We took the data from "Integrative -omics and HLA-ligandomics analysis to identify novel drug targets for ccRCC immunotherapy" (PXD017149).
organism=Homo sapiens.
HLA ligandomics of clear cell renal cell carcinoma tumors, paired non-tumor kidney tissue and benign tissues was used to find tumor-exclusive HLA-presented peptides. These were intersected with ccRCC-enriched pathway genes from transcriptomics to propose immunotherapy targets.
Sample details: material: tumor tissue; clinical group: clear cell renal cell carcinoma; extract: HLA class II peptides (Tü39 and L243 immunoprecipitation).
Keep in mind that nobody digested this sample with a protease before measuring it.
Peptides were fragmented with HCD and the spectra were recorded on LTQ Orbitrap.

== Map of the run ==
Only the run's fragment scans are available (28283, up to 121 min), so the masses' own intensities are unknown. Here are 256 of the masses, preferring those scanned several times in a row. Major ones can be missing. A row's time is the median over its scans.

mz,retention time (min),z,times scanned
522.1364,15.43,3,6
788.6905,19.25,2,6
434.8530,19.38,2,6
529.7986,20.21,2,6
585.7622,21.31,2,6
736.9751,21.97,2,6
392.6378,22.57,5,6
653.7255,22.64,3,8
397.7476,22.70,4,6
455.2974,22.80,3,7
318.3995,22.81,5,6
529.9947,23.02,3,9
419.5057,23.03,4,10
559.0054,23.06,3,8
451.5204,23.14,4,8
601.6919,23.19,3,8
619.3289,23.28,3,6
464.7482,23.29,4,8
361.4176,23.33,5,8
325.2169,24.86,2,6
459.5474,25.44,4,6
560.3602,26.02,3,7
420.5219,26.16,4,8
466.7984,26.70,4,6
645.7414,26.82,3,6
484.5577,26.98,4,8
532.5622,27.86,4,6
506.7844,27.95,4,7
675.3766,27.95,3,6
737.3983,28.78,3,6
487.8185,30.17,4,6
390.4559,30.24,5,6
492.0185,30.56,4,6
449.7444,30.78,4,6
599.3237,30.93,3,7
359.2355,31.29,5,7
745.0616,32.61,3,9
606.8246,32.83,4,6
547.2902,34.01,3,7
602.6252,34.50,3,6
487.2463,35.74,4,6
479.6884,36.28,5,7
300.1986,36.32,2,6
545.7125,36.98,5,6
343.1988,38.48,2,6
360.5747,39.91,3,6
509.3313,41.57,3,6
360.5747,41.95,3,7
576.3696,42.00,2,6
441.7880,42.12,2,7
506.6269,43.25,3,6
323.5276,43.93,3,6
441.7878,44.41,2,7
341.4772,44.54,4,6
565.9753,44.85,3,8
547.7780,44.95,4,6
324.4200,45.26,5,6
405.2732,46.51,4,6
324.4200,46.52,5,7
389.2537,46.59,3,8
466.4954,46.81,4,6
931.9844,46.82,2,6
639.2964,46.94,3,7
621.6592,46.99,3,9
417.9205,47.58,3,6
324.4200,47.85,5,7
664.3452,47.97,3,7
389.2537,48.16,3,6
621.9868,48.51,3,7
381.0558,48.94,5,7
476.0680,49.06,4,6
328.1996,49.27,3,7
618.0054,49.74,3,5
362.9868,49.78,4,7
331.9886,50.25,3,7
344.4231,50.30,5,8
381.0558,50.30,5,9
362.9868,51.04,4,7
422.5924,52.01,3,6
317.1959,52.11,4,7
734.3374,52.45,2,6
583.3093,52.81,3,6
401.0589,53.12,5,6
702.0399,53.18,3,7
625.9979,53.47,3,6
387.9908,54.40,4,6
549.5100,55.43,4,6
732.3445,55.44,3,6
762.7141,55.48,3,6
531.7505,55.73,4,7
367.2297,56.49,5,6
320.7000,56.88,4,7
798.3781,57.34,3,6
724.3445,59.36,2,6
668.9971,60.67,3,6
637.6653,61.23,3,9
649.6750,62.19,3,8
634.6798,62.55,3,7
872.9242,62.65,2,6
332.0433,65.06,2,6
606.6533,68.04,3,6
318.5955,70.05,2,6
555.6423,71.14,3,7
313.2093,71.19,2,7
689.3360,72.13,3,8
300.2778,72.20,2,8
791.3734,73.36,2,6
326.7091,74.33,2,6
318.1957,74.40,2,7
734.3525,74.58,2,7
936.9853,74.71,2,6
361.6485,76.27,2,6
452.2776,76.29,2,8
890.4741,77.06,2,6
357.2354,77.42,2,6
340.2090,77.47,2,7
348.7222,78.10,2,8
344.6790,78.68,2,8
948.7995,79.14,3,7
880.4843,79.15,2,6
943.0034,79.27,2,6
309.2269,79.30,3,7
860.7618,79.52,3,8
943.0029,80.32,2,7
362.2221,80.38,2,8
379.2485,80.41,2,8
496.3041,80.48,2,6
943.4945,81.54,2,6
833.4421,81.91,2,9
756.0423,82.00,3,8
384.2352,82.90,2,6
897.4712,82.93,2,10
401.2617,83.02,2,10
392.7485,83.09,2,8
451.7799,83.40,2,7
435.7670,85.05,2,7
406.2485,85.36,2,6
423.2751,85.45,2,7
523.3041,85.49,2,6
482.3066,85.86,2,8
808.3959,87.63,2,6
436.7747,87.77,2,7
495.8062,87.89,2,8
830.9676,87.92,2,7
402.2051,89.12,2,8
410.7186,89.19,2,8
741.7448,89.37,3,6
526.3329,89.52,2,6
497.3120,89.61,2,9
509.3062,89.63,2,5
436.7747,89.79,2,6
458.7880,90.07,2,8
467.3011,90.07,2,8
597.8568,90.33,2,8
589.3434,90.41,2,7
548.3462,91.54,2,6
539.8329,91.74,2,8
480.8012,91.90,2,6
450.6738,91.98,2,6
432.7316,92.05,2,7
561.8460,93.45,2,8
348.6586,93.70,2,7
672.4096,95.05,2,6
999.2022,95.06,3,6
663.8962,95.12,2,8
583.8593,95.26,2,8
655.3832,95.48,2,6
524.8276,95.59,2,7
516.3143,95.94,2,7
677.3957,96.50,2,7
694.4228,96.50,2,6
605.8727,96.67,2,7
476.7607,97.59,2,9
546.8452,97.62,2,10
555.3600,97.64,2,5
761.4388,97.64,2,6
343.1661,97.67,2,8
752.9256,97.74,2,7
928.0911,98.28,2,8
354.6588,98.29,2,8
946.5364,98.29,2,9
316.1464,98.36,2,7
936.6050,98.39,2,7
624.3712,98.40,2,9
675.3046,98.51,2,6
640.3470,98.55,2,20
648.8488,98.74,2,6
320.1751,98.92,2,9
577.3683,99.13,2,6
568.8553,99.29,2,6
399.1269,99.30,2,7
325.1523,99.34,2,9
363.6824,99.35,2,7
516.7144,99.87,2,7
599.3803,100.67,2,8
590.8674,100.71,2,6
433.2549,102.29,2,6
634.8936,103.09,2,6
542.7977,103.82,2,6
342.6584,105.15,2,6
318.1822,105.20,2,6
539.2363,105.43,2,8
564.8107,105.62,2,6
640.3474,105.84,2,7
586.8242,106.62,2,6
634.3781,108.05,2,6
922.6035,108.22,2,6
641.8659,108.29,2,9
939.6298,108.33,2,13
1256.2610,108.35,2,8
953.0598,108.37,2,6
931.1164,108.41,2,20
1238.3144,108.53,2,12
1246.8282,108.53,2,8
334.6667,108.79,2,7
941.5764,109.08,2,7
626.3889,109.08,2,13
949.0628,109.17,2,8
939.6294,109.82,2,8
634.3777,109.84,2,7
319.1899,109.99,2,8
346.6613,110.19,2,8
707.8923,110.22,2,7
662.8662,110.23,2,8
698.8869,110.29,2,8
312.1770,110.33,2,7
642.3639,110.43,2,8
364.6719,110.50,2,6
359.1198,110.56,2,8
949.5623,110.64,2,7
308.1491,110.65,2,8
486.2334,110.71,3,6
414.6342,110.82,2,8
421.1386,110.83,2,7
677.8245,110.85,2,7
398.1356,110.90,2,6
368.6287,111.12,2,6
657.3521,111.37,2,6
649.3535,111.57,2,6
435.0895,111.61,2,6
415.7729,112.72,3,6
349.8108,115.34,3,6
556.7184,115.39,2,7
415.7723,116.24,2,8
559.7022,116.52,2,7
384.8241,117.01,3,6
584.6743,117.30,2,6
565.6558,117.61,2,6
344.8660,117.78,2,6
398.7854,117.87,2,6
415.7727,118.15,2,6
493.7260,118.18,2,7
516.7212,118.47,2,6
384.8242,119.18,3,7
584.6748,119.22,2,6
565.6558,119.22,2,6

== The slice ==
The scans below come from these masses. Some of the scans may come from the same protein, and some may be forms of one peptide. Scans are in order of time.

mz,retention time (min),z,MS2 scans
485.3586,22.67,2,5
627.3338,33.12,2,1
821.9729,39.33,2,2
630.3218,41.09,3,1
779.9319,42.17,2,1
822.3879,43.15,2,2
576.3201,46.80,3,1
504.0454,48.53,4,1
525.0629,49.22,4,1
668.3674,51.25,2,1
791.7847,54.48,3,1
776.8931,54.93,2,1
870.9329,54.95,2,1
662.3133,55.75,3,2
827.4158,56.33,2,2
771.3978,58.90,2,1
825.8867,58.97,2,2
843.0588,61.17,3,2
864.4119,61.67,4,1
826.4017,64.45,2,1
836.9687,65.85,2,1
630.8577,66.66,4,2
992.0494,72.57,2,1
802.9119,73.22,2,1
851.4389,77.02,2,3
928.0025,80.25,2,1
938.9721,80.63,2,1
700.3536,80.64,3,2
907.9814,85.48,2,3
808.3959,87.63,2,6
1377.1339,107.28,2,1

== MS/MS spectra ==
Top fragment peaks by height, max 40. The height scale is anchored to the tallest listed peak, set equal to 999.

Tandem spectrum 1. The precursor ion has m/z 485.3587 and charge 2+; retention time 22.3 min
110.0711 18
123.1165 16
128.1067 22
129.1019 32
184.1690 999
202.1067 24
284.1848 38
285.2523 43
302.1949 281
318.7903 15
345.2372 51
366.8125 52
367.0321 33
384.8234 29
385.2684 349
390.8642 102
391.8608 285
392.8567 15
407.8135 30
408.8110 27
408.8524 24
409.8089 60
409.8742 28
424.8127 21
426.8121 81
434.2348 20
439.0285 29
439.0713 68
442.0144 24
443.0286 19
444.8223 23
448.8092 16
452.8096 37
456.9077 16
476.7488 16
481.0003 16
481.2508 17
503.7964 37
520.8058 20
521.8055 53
Interpretation: no confident match

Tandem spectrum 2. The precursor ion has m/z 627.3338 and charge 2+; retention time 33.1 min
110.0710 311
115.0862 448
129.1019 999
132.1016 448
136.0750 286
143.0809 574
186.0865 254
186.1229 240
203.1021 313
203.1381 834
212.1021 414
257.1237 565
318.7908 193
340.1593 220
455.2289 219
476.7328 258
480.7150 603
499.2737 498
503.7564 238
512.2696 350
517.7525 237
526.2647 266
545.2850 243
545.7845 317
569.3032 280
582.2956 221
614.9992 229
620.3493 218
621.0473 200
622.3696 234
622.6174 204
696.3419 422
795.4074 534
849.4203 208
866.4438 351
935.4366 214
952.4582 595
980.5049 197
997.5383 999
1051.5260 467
Interpretation: AANPNQNKNVAL
ID confidence: highly likely
Assignments:
a2	115.0862
y1	132.1016
b2	143.0809
int(AN)	186.0865
y2	203.1381
int(NP)	212.1021
b3	257.1237
int(PNQ)	340.1593
b9(2+)	476.7328
y9(2+)	499.2737
b10-17(2+)	517.7525
b10(2+)	526.2647
int(PNQNK)	582.2956
int(PNQNKN)	696.3419
b9-17	935.4366
b9	952.4582
y9-17	980.5049
y9	997.5383
b10	1051.5260

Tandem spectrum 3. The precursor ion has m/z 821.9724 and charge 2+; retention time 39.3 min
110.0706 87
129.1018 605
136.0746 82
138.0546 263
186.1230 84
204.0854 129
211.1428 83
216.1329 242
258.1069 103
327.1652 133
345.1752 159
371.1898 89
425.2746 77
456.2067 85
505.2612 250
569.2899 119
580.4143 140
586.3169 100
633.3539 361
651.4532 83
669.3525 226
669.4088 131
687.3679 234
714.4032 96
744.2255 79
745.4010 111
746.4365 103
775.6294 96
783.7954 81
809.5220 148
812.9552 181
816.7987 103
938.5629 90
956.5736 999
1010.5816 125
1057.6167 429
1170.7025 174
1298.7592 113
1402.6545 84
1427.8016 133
Interpretation: SKEQLTPLIKKAGTE
ID confidence: almost certain
Assignments:
int(PL)	211.1428
b2	216.1329
int(EQ)	258.1069
b3-18	327.1652
b3	345.1752
int(EQL)	371.1898
int(LTPL)	425.2746
b4-17	456.2067
y5	505.2612
b5-17	569.2899
int(PLIKK)	580.4143
b5	586.3169
y6	633.3539
int(PLIKKA)	651.4532
b6-18	669.3525
b12(2+)	669.4088
b6	687.3679
y13(2+)	714.4032
y7	746.4365
p-18(2+)	812.9552
y9-18	938.5629
y9	956.5736
b9	1010.5816
y10	1057.6167
y11	1170.7025
y12	1298.7592
y13	1427.8016

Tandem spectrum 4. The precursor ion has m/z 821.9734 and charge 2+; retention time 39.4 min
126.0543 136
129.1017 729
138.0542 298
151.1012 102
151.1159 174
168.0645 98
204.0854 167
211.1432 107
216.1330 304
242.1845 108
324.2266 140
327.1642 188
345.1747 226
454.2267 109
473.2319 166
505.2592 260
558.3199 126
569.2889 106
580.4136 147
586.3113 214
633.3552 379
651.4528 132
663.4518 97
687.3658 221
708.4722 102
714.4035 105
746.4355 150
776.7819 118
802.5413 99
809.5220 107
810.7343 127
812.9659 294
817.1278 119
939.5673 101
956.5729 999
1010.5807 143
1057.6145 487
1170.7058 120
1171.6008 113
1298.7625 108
The same precursor as scan 3 and at about the same time. Shared peaks include scan 3's y5, y6, y7, y9, y10, y11, y12 and y13(2+).
Interpretation: SKEQLTPLIKKAGTE
ID confidence: almost certain
Assignments:
int(PL)	211.1432
b2	216.1330
int(IK)	242.1845
int(PLI)	324.2266
b3-18	327.1642
b3	345.1747
b4	473.2319
y5	505.2592
a5	558.3199
b5-17	569.2889
int(PLIKK)	580.4136
b5	586.3113
y6	633.3552
int(PLIKKA)	651.4528
b6	687.3658
y13(2+)	714.4035
y7	746.4355
p-18(2+)	812.9659
y9	956.5729
b9	1010.5807
y10	1057.6145
y11	1170.7058
y12	1298.7625

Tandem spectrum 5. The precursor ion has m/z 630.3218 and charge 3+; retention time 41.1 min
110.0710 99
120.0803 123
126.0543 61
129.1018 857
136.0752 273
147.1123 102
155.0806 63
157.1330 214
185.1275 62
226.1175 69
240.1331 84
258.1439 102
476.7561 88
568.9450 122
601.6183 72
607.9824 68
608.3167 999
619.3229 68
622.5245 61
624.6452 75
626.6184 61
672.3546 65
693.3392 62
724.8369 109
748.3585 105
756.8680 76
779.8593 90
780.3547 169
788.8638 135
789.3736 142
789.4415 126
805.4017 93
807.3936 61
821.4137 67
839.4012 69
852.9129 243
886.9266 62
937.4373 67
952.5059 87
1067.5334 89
Interpretation: ALKQYAM(+15.99)DYSNKALEK
ID confidence: almost certain
Assignments:
y1-18	129.1018
immonium Y	136.0752
y1	147.1123
a2	157.1330
b2	185.1275
y2-18	258.1439
y8(2+)	476.7561
y14(3+)	568.9450
p-17(3+)	624.6452
y12(2+)	724.8369
y13-64(2+)	756.8680
y13-18(2+)	779.8593
y13-17(2+)	780.3547
y13(2+)	788.8638
y7	789.4415
b14(2+)	807.3936
y14(2+)	852.9129
b8	937.4373
y8	952.5059
y9	1067.5334

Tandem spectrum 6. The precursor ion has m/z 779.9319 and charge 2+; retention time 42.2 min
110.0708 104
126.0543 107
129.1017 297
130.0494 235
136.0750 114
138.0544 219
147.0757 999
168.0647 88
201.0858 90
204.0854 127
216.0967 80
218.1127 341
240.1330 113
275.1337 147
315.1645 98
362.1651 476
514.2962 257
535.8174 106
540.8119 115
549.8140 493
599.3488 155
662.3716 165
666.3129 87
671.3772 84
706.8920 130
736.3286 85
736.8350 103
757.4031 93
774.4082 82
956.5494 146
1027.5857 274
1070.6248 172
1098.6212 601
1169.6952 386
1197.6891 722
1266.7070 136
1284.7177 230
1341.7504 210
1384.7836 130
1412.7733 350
Interpretation: EKGVRTLTAAAVSGAQ
ID confidence: almost certain
Assignments:
y1-17	130.0494
y1	147.0757
y2-17	201.0858
int(SGA)	216.0967
y2	218.1127
b2-18	240.1330
y3	275.1337
b3	315.1645
y4	362.1651
b10(2+)	514.2962
b11-18(2+)	540.8119
b11(2+)	549.8140
b12(2+)	599.3488
b14-18(2+)	662.3716
b6	671.3772
b15(2+)	706.8920
b9	956.5494
b10	1027.5857
a11	1070.6248
b11	1098.6212
a12	1169.6952
b12	1197.6891
b13-18	1266.7070
b13	1284.7177
b14	1341.7504
a15	1384.7836
b15	1412.7733

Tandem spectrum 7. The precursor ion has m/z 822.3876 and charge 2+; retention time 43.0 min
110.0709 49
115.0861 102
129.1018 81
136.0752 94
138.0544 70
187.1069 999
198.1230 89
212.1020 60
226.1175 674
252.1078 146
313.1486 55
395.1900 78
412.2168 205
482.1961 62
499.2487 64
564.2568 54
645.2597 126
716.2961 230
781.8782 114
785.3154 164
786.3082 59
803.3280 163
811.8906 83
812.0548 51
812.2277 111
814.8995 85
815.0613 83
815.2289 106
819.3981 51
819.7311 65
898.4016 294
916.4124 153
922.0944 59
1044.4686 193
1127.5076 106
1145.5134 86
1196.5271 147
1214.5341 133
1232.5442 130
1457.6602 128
Interpretation: NHTEYASIQTSPQPA
ID confidence: almost certain
Assignments:
immonium H	110.0709
immonium Y	136.0752
y2	187.1069
int(PQ-28)	198.1230
int(PQ)	226.1175
b2	252.1078
int(SPQ)	313.1486
y4-17	395.1900
y4	412.2168
b4	482.1961
y5	499.2487
b10-18(2+)	564.2568
b5	645.2597
b6	716.2961
b7-18	785.3154
b7-17	786.3082
b7	803.3280
b8-18	898.4016
b8	916.4124
b9	1044.4686
b10-18	1127.5076
b10	1145.5134
b11-18	1214.5341
b11	1232.5442
b13	1457.6602

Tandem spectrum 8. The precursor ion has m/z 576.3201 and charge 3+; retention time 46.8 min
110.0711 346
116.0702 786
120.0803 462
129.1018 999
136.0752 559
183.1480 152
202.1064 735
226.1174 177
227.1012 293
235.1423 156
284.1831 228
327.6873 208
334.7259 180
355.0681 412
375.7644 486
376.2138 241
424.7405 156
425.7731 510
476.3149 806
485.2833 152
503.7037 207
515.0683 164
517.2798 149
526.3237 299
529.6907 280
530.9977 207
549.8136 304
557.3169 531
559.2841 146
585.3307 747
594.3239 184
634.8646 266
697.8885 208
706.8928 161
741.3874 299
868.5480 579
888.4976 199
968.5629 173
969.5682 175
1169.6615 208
Interpretation: AEKGVRTLTAAAVSGAQP
ID confidence: highly likely
Assignments:
y1	116.0702
y2-18	226.1174
y2-17	227.1012
b11(2+)	549.8136
b12(2+)	585.3307
b13(2+)	634.8646
b15-18(2+)	697.8885
b15(2+)	706.8928
b12	1169.6615

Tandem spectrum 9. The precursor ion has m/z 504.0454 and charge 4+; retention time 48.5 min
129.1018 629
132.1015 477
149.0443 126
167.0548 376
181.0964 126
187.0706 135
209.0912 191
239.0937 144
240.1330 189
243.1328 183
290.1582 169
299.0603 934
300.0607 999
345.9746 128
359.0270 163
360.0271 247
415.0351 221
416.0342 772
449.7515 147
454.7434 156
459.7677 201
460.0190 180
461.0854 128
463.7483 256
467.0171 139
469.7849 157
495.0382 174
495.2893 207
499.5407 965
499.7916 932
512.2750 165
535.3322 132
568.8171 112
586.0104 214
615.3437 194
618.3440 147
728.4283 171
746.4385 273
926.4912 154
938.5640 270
Interpretation: EKSKEQLTPLIKKAGTEL
ID confidence: highly likely
Assignments:
y1	132.1015
b2-18	240.1330
y2-18	243.1328
b8-18(2+)	463.7483
p-18(4+)	499.5407
p-17(4+)	499.7916
b9-18(2+)	512.2750
y10(2+)	535.3322
b10-18(2+)	568.8171
y16(3+)	586.0104
y6	618.3440
y7-18	728.4283
y7	746.4385
b8-18	926.4912

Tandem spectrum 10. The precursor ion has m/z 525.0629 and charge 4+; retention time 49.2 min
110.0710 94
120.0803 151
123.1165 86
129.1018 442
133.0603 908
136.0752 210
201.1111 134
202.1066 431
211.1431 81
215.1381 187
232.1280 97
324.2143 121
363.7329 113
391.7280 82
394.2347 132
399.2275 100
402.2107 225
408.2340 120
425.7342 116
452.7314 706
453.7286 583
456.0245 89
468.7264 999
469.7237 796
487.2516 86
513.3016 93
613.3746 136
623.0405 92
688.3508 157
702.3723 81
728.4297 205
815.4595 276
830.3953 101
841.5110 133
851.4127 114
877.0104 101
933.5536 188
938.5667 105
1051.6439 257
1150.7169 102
Interpretation: KSKEQLTPLIKKAGTELVN
ID confidence: highly likely
Assignments:
y1	133.0603
y2	232.1280
b7-18(2+)	399.2275
b7(2+)	408.2340
b9(2+)	513.3016
b7	815.4595
b16(2+)	877.0104
b17(2+)	933.5536

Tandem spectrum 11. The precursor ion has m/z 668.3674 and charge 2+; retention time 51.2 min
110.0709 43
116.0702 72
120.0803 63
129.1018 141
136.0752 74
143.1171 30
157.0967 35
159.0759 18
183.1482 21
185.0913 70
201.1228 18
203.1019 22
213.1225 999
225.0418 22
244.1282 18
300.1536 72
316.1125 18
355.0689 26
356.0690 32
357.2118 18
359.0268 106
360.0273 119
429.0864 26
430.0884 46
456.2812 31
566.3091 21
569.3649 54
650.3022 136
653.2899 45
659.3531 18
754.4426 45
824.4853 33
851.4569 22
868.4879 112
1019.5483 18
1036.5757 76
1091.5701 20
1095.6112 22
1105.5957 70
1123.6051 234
Interpretation: KDIVINANPASPP
ID confidence: almost certain
Assignments:
y1	116.0702
int(SP-28)	157.0967
int(AS)	159.0759
int(SP)	185.0913
y2	213.1225
b2	244.1282
y3	300.1536
b3	357.2118
b4	456.2812
b5	569.3649
p-18(2+)	659.3531
b7	754.4426
b8-17	851.4569
b8	868.4879
b10-17	1019.5483
b10	1036.5757
a11	1095.6112
b11-18	1105.5957
b11	1123.6051

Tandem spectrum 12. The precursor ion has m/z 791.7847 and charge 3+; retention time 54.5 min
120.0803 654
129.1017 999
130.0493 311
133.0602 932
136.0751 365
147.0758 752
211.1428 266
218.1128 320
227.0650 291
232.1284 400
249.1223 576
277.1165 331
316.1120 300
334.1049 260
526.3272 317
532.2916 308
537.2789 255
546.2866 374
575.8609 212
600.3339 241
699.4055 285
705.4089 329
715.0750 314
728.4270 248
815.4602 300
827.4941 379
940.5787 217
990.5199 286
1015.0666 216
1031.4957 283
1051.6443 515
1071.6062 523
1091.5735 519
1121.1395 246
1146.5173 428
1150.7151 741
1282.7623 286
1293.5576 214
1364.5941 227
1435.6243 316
Compared with scan 10, this peptide measures about 276.11 Da heavier. Recurring here: that scan's y1 and y2. Shifted by that mass, divided by the ion's charge: that scan's b7 to 1091.5735 (b9 here), b7(2+) to 546.2866 (b9(2+) here), b16(2+) to 1015.0666 (b18(2+) here), b17(2+) to 1071.6062 (b19(2+) here).
Interpretation: FEKSKEQLTPLIKKAGTELVN
ID confidence: highly likely
Assignments:
immonium F	120.0803
y1	133.0602
y2	232.1284
a2	249.1223
b2	277.1165
b9-18(2+)	537.2789
b9(2+)	546.2866
b8	990.5199
b18(2+)	1015.0666
b19(2+)	1071.6062
b9	1091.5735
b20(2+)	1121.1395
y12	1282.7623

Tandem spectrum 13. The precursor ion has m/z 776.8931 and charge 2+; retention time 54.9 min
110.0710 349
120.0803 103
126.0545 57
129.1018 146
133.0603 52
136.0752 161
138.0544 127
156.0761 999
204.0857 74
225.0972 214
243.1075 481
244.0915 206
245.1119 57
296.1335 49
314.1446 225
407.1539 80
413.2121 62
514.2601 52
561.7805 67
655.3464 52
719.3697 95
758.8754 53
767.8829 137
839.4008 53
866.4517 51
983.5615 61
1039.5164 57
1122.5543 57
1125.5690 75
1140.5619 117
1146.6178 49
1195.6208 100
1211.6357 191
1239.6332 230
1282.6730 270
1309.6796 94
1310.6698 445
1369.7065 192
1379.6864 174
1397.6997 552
Interpretation: DQYYLRVTTVASH
ID confidence: almost certain
Assignments:
immonium H	110.0710
immonium Y	136.0752
y1	156.0761
y2-18	225.0972
y2	243.1075
b2	244.0915
y3-18	296.1335
y3	314.1446
b3	407.1539
y4	413.2121
y5	514.2601
b9-18(2+)	561.7805
y11(2+)	655.3464
y12(2+)	719.3697
p-18(2+)	767.8829
b6	839.4008
y9	983.5615
b8	1039.5164
b9-18	1122.5543
b9	1140.5619
y10	1146.6178
a10	1211.6357
b10	1239.6332
a11	1282.6730
y11	1309.6796
b11	1310.6698
a12	1369.7065
b12-18	1379.6864
b12	1397.6997

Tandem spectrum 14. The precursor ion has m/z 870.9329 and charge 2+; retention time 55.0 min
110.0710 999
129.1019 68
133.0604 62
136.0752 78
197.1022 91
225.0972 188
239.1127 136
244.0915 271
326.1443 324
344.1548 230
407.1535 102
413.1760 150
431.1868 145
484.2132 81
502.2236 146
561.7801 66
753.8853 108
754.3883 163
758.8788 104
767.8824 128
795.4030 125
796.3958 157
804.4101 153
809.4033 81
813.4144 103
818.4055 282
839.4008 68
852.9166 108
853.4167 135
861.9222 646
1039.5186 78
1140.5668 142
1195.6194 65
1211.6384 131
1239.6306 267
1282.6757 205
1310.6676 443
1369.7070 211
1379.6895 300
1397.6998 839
Compared with scan 13, the neutral mass is about 188.08 Da heavier. Recurring here: scan 13's b2, b3, b6, b8, b9, b10, b11 and b12. Shifted by that mass, divided by the ion's charge: scan 13's y1 to 344.1548 (y3 here), y2 to 431.1868 (y4 here), y3 to 502.2236 (y5 here), y12(2+) to 813.4144 (y14(2+) here).
Interpretation: DQYYLRVTTVASHTS
ID confidence: almost certain
Assignments:
immonium H	110.0710
immonium Y	136.0752
int(SH-28)	197.1022
int(SH)	225.0972
int(HT)	239.1127
b2	244.0915
y3-18	326.1443
y3	344.1548
b3	407.1535
y4-18	413.1760
y4	431.1868
y5-18	484.2132
y5	502.2236
b9-18(2+)	561.7801
b13-18(2+)	758.8788
b13(2+)	767.8824
y14-18(2+)	804.4101
b14-18(2+)	809.4033
y14(2+)	813.4144
b14(2+)	818.4055
b6	839.4008
p-18(2+)	861.9222
b8	1039.5186
b9	1140.5668
a10	1211.6384
b10	1239.6306
a11	1282.6757
b11	1310.6676
a12	1369.7070
b12-18	1379.6895
b12	1397.6998

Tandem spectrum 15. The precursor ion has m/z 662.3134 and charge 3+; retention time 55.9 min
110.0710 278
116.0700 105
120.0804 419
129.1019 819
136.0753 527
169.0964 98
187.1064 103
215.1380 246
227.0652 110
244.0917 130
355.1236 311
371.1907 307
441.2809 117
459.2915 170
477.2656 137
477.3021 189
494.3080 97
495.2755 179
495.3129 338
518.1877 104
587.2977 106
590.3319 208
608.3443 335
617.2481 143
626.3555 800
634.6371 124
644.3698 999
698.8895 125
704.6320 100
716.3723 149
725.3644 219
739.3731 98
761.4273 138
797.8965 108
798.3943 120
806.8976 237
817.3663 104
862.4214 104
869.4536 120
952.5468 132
Interpretation: EDQYYLRVTTVASHTSD
ID confidence: highly likely
Assignments:
immonium H	110.0710
immonium Y	136.0753
b2-18	227.0652
b3-18	355.1236
b4-18	518.1877
y11(2+)	587.2977
y6	617.2481
y13-18(2+)	716.3723
y13(2+)	725.3644
y14-18(2+)	797.8965
y14-17(2+)	798.3943
y14(2+)	806.8976
y8	817.3663
y15-17(2+)	862.4214

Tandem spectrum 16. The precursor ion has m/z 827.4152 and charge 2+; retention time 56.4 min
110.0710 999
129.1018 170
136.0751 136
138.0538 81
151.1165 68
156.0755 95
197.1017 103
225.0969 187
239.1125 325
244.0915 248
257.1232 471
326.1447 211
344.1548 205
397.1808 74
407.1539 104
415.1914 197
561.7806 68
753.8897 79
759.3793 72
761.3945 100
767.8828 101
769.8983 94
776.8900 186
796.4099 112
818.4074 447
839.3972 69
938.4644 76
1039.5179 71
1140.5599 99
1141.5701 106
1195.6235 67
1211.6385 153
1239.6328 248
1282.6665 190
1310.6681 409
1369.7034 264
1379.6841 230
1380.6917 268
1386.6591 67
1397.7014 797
Compared with scan 14, the neutral mass is about 87.04 Da lighter. Shared peaks include that scan's b3, b6, b8, b9, b10, b11, b12 and b13(2+). Moved by the same mass, divided by the ion's charge: scan 14's y3 to 257.1232 (y2 here), y4 to 344.1548 (y3 here), y5 to 415.1914 (y4 here), y14(2+) to 769.8983 (y13(2+) here).
Interpretation: DQYYLRVTTVASHT
ID confidence: almost certain
Assignments:
immonium H	110.0710
immonium Y	136.0751
int(SH-28)	197.1017
int(SH)	225.0969
y2-18	239.1125
b2	244.0915
y2	257.1232
y3-18	326.1447
y3	344.1548
y4-18	397.1808
b3	407.1539
y4	415.1914
b9-18(2+)	561.7806
b13(2+)	767.8828
y13(2+)	769.8983
p-18(2+)	818.4074
b6	839.3972
b7	938.4644
b8	1039.5179
b9	1140.5599
b9+i	1141.5701
a10	1211.6385
b10	1239.6328
a11	1282.6665
b11	1310.6681
a12	1369.7034
b12-18	1379.6841
b12-18+i	1380.6917
b12	1397.7014

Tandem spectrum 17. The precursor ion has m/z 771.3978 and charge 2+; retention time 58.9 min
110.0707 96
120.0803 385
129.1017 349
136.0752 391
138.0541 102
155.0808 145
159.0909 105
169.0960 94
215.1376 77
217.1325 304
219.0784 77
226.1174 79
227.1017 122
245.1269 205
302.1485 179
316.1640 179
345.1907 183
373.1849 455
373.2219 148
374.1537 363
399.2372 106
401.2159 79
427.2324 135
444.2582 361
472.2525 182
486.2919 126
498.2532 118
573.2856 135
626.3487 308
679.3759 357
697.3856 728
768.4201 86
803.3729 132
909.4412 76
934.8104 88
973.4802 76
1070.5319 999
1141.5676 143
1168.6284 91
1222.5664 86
Interpretation: VGPFAPGITEKAPEE
ID confidence: highly likely
Assignments:
immonium F	120.0803
a2	129.1017
int(APG)	226.1174
int(GPF)	302.1485
int(PFA)	316.1640
int(GPFA)	373.1849
a4	373.2219
y3	374.1537
b4	401.2159
a5	444.2582
b5	472.2525
int(PGITE)	498.2532
y5	573.2856
int(PGITEK)	626.3487
y7	803.3729
y9	973.4802
y10	1070.5319
y11	1141.5676
b12	1168.6284

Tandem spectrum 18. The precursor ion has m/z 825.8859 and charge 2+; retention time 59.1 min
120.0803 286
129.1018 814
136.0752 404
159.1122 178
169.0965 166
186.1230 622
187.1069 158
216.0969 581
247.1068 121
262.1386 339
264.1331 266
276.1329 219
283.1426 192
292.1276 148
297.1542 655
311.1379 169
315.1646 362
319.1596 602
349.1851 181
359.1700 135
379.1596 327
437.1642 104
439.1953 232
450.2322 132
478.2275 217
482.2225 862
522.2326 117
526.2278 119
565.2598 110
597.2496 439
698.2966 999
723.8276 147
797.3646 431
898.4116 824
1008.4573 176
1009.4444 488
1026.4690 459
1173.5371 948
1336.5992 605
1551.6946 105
Interpretation: VSQYFQTVTDYGKD
ID confidence: almost certain
Assignments:
immonium F	120.0803
immonium Y	136.0752
a2	159.1122
b2-18	169.0965
int(GK)	186.1230
b2	187.1069
int(SQ)	216.0969
y2	262.1386
int(QY-28)	264.1331
int(FQ)	276.1329
int(YF-28)	283.1426
int(QY)	292.1276
b3-18	297.1542
int(YF)	311.1379
b3	315.1646
y3	319.1596
int(YGK)	349.1851
int(SQY)	379.1596
int(TDYG)	437.1642
int(QYF)	439.1953
a4	450.2322
b4	478.2275
y4	482.2225
int(SQYF)	526.2278
y5	597.2496
y6	698.2966
y12-18(2+)	723.8276
y7	797.3646
y8	898.4116
y9-18	1008.4573
y9-17	1009.4444
y9	1026.4690
y10	1173.5371
y11	1336.5992
y13	1551.6946

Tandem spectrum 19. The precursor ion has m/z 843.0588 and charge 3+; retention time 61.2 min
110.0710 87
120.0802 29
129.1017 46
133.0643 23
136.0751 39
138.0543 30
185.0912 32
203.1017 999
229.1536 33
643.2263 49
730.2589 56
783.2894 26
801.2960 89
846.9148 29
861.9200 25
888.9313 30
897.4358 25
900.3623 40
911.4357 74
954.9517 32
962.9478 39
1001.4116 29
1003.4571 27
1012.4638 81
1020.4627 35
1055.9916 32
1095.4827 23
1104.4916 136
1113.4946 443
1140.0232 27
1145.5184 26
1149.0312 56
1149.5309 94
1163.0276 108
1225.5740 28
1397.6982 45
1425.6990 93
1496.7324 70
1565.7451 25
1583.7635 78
Interpretation: GEDQYYLRVTTVASHTSDSDVPS
ID confidence: highly likely
Assignments:
immonium H	110.0710
immonium Y	136.0751
y2-18	185.0912
y2	203.1017
b16(2+)	911.4357
b17(2+)	954.9517
b18-18(2+)	1003.4571
b18(2+)	1012.4638
b19(2+)	1055.9916
b20-18(2+)	1104.4916
b20(2+)	1113.4946
b21(2+)	1163.0276
b10	1225.5740
a12	1397.6982
b12	1425.6990
b13	1496.7324
b14-18	1565.7451
b14	1583.7635

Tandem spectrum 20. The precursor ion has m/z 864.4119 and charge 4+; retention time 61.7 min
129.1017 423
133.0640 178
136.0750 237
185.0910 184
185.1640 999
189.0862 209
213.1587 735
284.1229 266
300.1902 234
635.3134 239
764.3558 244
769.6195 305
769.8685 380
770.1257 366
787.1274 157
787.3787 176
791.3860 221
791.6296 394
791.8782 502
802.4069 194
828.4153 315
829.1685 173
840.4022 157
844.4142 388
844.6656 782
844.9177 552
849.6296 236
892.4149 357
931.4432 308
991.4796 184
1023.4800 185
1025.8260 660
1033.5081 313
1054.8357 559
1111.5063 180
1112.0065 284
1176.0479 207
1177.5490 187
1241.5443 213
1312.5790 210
Interpretation: unassigned

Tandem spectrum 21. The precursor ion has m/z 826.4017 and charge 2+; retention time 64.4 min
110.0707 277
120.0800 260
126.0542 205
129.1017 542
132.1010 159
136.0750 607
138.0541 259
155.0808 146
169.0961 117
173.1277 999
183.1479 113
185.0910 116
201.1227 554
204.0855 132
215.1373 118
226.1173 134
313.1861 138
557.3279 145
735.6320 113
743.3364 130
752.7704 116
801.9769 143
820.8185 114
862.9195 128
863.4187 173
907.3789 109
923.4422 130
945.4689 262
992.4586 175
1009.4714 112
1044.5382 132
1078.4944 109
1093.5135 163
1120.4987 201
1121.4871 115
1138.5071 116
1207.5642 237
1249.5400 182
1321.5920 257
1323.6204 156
Interpretation: SLEDYVRETNNQAL
ID confidence: almost certain
Assignments:
y1	132.1010
immonium Y	136.0750
a2	173.1277
b2	201.1227
y3-18	313.1861
b7	863.4187
y8	945.4689
b8	992.4586
y9	1044.5382
b9	1093.5135
b10	1207.5642
b11	1321.5920

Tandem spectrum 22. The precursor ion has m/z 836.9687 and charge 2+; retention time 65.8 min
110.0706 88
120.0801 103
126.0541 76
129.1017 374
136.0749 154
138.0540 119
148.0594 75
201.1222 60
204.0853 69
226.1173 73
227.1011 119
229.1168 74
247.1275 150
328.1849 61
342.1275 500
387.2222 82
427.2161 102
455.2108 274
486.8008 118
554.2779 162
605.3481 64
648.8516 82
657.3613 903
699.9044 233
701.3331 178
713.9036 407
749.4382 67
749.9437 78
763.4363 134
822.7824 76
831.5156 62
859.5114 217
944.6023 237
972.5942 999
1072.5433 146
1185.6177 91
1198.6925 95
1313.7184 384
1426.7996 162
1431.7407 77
Interpretation: KIGARVYALPEDLVE
ID confidence: almost certain
Assignments:
immonium Y	136.0749
y1	148.0594
int(PE)	227.1011
y2-18	229.1168
y2	247.1275
int(DLV)	328.1849
int(PED)	342.1275
int(LPED)	455.2108
b9(2+)	486.8008
int(PEDLV)	554.2779
b12-17(2+)	648.8516
b12(2+)	657.3613
y6	701.3331
b13(2+)	713.9036
b14(2+)	763.4363
a8	831.5156
b8	859.5114
a9	944.6023
b9	972.5942
b11	1198.6925
b12	1313.7184
b13	1426.7996
y13	1431.7407

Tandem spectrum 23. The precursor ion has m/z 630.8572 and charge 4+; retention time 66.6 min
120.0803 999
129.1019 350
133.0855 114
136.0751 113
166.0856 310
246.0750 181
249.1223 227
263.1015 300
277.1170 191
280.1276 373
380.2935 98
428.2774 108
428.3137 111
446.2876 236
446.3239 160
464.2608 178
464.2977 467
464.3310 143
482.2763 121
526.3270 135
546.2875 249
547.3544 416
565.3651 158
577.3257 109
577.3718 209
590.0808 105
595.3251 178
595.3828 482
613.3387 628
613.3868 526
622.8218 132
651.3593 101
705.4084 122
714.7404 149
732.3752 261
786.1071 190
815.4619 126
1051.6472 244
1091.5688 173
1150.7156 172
Relative to scan 12, this peptide measures about 147.07 Da heavier. Recurring here: scan 12's b2, b9 and b9(2+). Shifted by that mass: that scan's y1 to 280.1276 (y2 here).
Interpretation: FEKSKEQLTPLIKKAGTELVNF
ID confidence: highly likely
Assignments:
immonium F	120.0803
y1	166.0856
a2	249.1223
y2-17	263.1015
b2	277.1170
y2	280.1276
b9(2+)	546.2875
b11(2+)	651.3593
b19(3+)	714.7404
b9	1091.5688

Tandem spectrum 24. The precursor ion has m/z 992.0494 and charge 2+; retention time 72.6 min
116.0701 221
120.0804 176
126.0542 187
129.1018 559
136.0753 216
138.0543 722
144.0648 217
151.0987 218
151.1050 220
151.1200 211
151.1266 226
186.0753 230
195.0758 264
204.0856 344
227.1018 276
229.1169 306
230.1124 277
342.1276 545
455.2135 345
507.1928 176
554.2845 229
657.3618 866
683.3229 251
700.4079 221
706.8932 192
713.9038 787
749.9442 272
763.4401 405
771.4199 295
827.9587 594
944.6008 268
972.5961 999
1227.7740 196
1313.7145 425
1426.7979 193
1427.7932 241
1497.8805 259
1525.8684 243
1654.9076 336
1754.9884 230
Against scan 22, this peptide measures about 310.16 Da heavier. The peaks in common include scan 22's b9, b12, b12(2+), b13, b13(2+) and b14(2+).
Interpretation: KIGARVYALPEDLVEVNP
ID confidence: highly likely
Assignments:
y1	116.0701
immonium Y	136.0753
int(PE)	227.1018
int(DL)	229.1169
y2	230.1124
int(PED)	342.1276
int(LPED)	455.2135
b12(2+)	657.3618
int(PEDLVE)	683.3229
b13(2+)	713.9038
b14(2+)	763.4401
b15(2+)	827.9587
a9	944.6008
b9	972.5961
b12	1313.7145
b13	1426.7979
b13+i	1427.7932
a14	1497.8805
b14	1525.8684
b15	1654.9076

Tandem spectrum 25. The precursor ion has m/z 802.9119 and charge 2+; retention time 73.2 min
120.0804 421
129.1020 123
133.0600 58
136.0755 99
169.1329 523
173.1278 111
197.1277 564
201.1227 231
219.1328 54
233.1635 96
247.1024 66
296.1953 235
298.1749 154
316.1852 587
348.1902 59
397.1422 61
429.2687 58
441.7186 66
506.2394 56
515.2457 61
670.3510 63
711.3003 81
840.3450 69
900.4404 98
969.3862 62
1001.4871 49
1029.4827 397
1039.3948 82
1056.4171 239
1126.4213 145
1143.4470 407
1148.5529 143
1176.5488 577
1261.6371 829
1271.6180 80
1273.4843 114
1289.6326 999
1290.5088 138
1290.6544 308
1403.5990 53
Interpretation: ERAELATEEFLPVT
ID confidence: highly likely
Assignments:
immonium F	120.0804
int(PV-28)	169.1329
int(PV)	197.1277
y2-18	201.1227
y2	219.1328
y3-18	298.1749
y3	316.1852
y4	429.2687
b8-18(2+)	441.7186
b9-18(2+)	506.2394
b9(2+)	515.2457
b6	670.3510
b8	900.4404
a9	1001.4871
b9	1029.4827
a10	1148.5529
b10	1176.5488
a11	1261.6371
b11-18	1271.6180
b11	1289.6326

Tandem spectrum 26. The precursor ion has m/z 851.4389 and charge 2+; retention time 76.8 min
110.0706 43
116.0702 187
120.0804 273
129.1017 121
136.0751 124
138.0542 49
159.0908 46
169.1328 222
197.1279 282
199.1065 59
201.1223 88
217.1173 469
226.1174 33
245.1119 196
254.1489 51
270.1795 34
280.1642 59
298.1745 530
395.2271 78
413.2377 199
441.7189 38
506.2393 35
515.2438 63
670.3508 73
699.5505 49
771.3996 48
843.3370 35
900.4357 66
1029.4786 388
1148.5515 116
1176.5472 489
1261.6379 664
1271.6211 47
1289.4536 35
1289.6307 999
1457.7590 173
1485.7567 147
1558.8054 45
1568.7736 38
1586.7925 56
Against scan 25, this peptide measures about 97.05 Da heavier. Shared peaks include that scan's b6, b8, b9, b9(2+), b10 and b11. Moved by the same mass: scan 25's y3 to 413.2377 (y4 here).
Interpretation: ERAELATEEFLPVTP
ID confidence: almost certain
Assignments:
y1	116.0702
immonium F	120.0804
int(PV-28)	169.1328
int(PV)	197.1279
y2-18	199.1065
int(VT)	201.1223
y2	217.1173
y3-18	298.1745
y4-18	395.2271
y4	413.2377
b8-18(2+)	441.7189
b9-18(2+)	506.2393
b9(2+)	515.2438
b6	670.3508
b7	771.3996
b8	900.4357
b9	1029.4786
a10	1148.5515
b10	1176.5472
a11	1261.6379
b11-18	1271.6211
b11	1289.6307
a13	1457.7590
b13	1485.7567
a14	1558.8054
b14	1586.7925

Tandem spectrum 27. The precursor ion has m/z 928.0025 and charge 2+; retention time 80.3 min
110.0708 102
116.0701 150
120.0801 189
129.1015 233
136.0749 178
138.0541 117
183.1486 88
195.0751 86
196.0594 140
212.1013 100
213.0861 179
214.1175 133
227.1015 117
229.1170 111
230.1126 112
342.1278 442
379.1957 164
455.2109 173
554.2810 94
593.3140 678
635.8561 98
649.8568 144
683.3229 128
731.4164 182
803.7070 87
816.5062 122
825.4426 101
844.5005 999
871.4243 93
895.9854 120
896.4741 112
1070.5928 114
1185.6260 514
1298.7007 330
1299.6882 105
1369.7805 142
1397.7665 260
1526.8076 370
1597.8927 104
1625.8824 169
Compared with scan 24, the neutral mass is about 128.09 Da lighter. Shared peaks include scan 24's y1 and y2. Shifted by that mass, divided by the ion's charge: that scan's b9 to 844.5005 (b8 here), b12 to 1185.6260 (b11 here), b12(2+) to 593.3140 (b11(2+) here), b13 to 1298.7007 (b12 here), b13(2+) to 649.8568 (b12(2+) here).
Interpretation: IGARVYALPEDLVEVNP
ID confidence: almost certain
Assignments:
y1	116.0701
immonium Y	136.0749
y2-18	212.1013
y2-17	213.0861
int(VN)	214.1175
int(PE)	227.1015
int(DL)	229.1170
y2	230.1126
int(PED)	342.1278
int(LPED)	455.2109
int(PEDLV)	554.2810
b11(2+)	593.3140
b12(2+)	649.8568
int(PEDLVE)	683.3229
b7	731.4164
a8	816.5062
b8	844.5005
b10	1070.5928
b11	1185.6260
b12	1298.7007
a13	1369.7805
b13	1397.7665
b14	1526.8076
a15	1597.8927
b15	1625.8824

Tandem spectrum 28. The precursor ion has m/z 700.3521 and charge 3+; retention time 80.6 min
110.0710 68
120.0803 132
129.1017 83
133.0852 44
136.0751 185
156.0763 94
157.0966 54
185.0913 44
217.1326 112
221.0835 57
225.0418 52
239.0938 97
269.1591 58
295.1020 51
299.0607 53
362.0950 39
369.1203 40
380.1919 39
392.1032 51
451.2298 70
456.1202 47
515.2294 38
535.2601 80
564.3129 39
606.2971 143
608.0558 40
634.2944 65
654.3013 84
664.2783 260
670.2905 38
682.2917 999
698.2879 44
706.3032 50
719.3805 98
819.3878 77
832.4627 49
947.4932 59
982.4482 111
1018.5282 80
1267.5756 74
Interpretation: SPDDKYIYVADILAHEIH
ID confidence: almost certain
Assignments:
immonium H	110.0710
immonium Y	136.0751
y1	156.0763
a2	157.0966
b2	185.0913
y2	269.1591
y3-18	380.1919
int(LAHE)	451.2298
y4	535.2601
y5	606.2971
b11(2+)	634.2944
b6	706.3032
y6	719.3805
b7	819.3878
y7	832.4627
y8	947.4932
b8	982.4482
y9	1018.5282
b11	1267.5756

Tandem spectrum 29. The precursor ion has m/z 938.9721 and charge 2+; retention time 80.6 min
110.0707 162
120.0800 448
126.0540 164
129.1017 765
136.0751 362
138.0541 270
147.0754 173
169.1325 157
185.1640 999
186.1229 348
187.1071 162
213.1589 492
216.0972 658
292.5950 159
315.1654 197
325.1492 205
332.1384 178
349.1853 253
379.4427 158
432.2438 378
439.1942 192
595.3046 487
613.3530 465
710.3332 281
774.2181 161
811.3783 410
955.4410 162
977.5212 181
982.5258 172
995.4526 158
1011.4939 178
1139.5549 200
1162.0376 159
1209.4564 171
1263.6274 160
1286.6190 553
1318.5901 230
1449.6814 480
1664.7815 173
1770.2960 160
Interpretation: LVSQYFQTVTDYGKDL
ID confidence: almost certain
Assignments:
immonium F	120.0800
immonium Y	136.0751
a2	185.1640
int(GK)	186.1229
int(VS)	187.1071
b2	213.1589
int(SQ)	216.0972
int(VSQ)	315.1654
int(YGK)	349.1853
y4	432.2438
int(QYF)	439.1942
y5	595.3046
y6	710.3332
y7	811.3783
y9	1011.4939
y10	1139.5549
y11	1286.6190
y12	1449.6814
y14	1664.7815

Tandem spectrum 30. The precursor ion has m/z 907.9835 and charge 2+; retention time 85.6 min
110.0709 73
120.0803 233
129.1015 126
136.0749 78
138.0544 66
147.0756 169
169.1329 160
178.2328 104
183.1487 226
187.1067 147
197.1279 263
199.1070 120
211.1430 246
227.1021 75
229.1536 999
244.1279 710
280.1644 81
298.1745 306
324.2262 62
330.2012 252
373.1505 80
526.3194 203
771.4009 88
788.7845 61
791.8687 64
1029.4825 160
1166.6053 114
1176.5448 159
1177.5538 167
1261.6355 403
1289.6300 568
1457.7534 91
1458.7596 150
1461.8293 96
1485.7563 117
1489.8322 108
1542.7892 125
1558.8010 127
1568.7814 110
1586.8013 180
Relative to scan 26, this peptide measures about 113.09 Da heavier. Recurring here: scan 26's b7, b9, b10, b11, b13 and b14. Shifted by that mass: that scan's y1 to 229.1536 (y2 here), y2 to 330.2012 (y3 here), y4 to 526.3194 (y5 here).
Interpretation: ERAELATEEFLPVTPI
ID confidence: highly likely
Assignments:
immonium F	120.0803
int(PV-28)	169.1329
int(PV)	197.1279
int(TP)	199.1070
y2-18	211.1430
y2	229.1536
int(PVT-18)	280.1644
int(PVT)	298.1745
y3	330.2012
y5	526.3194
b7	771.4009
b9	1029.4825
b10	1176.5448
b10+i	1177.5538
a11	1261.6355
b11	1289.6300
a13	1457.7534
y13	1458.7596
b13	1485.7563
a14	1558.8010
b14-18	1568.7814
b14	1586.8013

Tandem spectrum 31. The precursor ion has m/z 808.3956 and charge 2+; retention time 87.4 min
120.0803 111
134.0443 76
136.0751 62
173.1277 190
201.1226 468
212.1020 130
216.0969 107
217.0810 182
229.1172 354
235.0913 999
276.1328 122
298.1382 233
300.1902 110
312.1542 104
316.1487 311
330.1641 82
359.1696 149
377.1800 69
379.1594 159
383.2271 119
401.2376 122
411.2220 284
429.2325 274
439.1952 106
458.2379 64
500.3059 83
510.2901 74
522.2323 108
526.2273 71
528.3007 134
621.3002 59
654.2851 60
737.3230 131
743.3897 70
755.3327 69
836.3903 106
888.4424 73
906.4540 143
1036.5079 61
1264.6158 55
Interpretation: VESLVSQYFQTVTD
ID confidence: almost certain
Assignments:
immonium F	120.0803
y1	134.0443
immonium Y	136.0751
a2	201.1226
int(SQ)	216.0969
y2-18	217.0810
b2	229.1172
y2	235.0913
int(FQ)	276.1328
b3-18	298.1382
int(SLV)	300.1902
int(ESL-18)	312.1542
b3	316.1487
int(ESL)	330.1641
int(FQT-18)	359.1696
int(FQT)	377.1800
int(SQY)	379.1594
a4	401.2376
b4-18	411.2220
b4	429.2325
int(QYF)	439.1952
a5	500.3059
b5-18	510.2901
int(SQYF)	526.2273
b5	528.3007
b7	743.3897
b8-18	888.4424
b8	906.4540
b11-18	1264.6158

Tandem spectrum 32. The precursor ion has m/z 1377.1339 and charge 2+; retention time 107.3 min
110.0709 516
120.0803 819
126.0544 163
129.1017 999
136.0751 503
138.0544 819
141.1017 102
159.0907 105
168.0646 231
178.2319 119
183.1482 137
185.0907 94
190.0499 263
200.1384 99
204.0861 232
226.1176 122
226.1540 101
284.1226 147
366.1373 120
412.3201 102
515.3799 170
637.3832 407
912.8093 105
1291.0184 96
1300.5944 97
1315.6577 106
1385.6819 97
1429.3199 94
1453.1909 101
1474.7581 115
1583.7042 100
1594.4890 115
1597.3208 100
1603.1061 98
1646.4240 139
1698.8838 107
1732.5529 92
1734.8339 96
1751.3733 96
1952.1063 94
Interpretation: none found

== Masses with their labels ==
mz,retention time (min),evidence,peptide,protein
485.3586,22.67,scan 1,no label,-
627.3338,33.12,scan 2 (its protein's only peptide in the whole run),AANPNQNKNVAL,ELAVL1 (rests on one peptide)
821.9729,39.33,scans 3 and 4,SKEQLTPLIKKAGTE,APOA2
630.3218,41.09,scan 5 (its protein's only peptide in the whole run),ALKQYAM(+15.99)DYSNKALEK,IFIT3 (rests on one peptide)
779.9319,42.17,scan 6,EKGVRTLTAAAVSGAQ,PLIN3
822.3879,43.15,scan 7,NHTEYASIQTSPQPA,SIRPA
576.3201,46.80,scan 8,AEKGVRTLTAAAVSGAQP,PLIN3
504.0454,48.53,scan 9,EKSKEQLTPLIKKAGTEL,APOA2
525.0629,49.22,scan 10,KSKEQLTPLIKKAGTELVN,APOA2
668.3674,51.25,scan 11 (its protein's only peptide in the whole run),KDIVINANPASPP,AIMP2 (rests on one peptide)
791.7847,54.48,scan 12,FEKSKEQLTPLIKKAGTELVN,APOA2
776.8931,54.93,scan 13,DQYYLRVTTVASH,CLU
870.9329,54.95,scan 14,DQYYLRVTTVASHTS,CLU
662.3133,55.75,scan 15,EDQYYLRVTTVASHTSD,CLU
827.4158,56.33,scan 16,DQYYLRVTTVASHT,CLU
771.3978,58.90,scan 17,VGPFAPGITEKAPEE,PLIN3
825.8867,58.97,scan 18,VSQYFQTVTDYGKD,APOA2
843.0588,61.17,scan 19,GEDQYYLRVTTVASHTSDSDVPS,CLU
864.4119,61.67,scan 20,no label,-
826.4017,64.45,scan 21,SLEDYVRETNNQAL,GIMAP6
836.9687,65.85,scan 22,KIGARVYALPEDLVE,LCP1
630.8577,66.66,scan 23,FEKSKEQLTPLIKKAGTELVNF,APOA2
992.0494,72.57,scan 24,KIGARVYALPEDLVEVNP,LCP1
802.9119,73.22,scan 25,ERAELATEEFLPVT,PSMD2
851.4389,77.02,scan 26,ERAELATEEFLPVTP,PSMD2
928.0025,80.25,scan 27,IGARVYALPEDLVEVNP,LCP1
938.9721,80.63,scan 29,LVSQYFQTVTDYGKDL,APOA2
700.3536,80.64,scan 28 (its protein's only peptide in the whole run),SPDDKYIYVADILAHEIH,PON2 (rests on one peptide)
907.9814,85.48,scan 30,ERAELATEEFLPVTPI,PSMD2
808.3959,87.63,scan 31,VESLVSQYFQTVTD,APOA2
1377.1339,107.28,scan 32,no label,-

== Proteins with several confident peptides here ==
- Scans 3, 4, 9, 10, 12, 18, 23, 29 and 31: 8 peptides of Apolipoprotein A-II (APOA2, P02652). These scans cover residues 30-48 and 65-86 of its 100 residues.
- Scans 6, 8 and 17: 3 peptides of Perilipin-3 (PLIN3, O60664). These scans cover residues 63-80 and 418-432 of its 434 residues.
- Scans 13, 14, 15, 16 and 19: 5 peptides of Clusterin (CLU, P10909). These scans cover residues 378-400 of its 449 residues.
- Scans 22, 24 and 27: 3 peptides of Plastin-2 (LCP1, P13796). These scans cover residues 592-609 of its 627 residues.
- Scans 25, 26 and 30: 3 peptides of 26S proteasome non-ATPase regulatory subunit 2 (PSMD2, Q13200). These scans cover residues 878-893 of its 908 residues.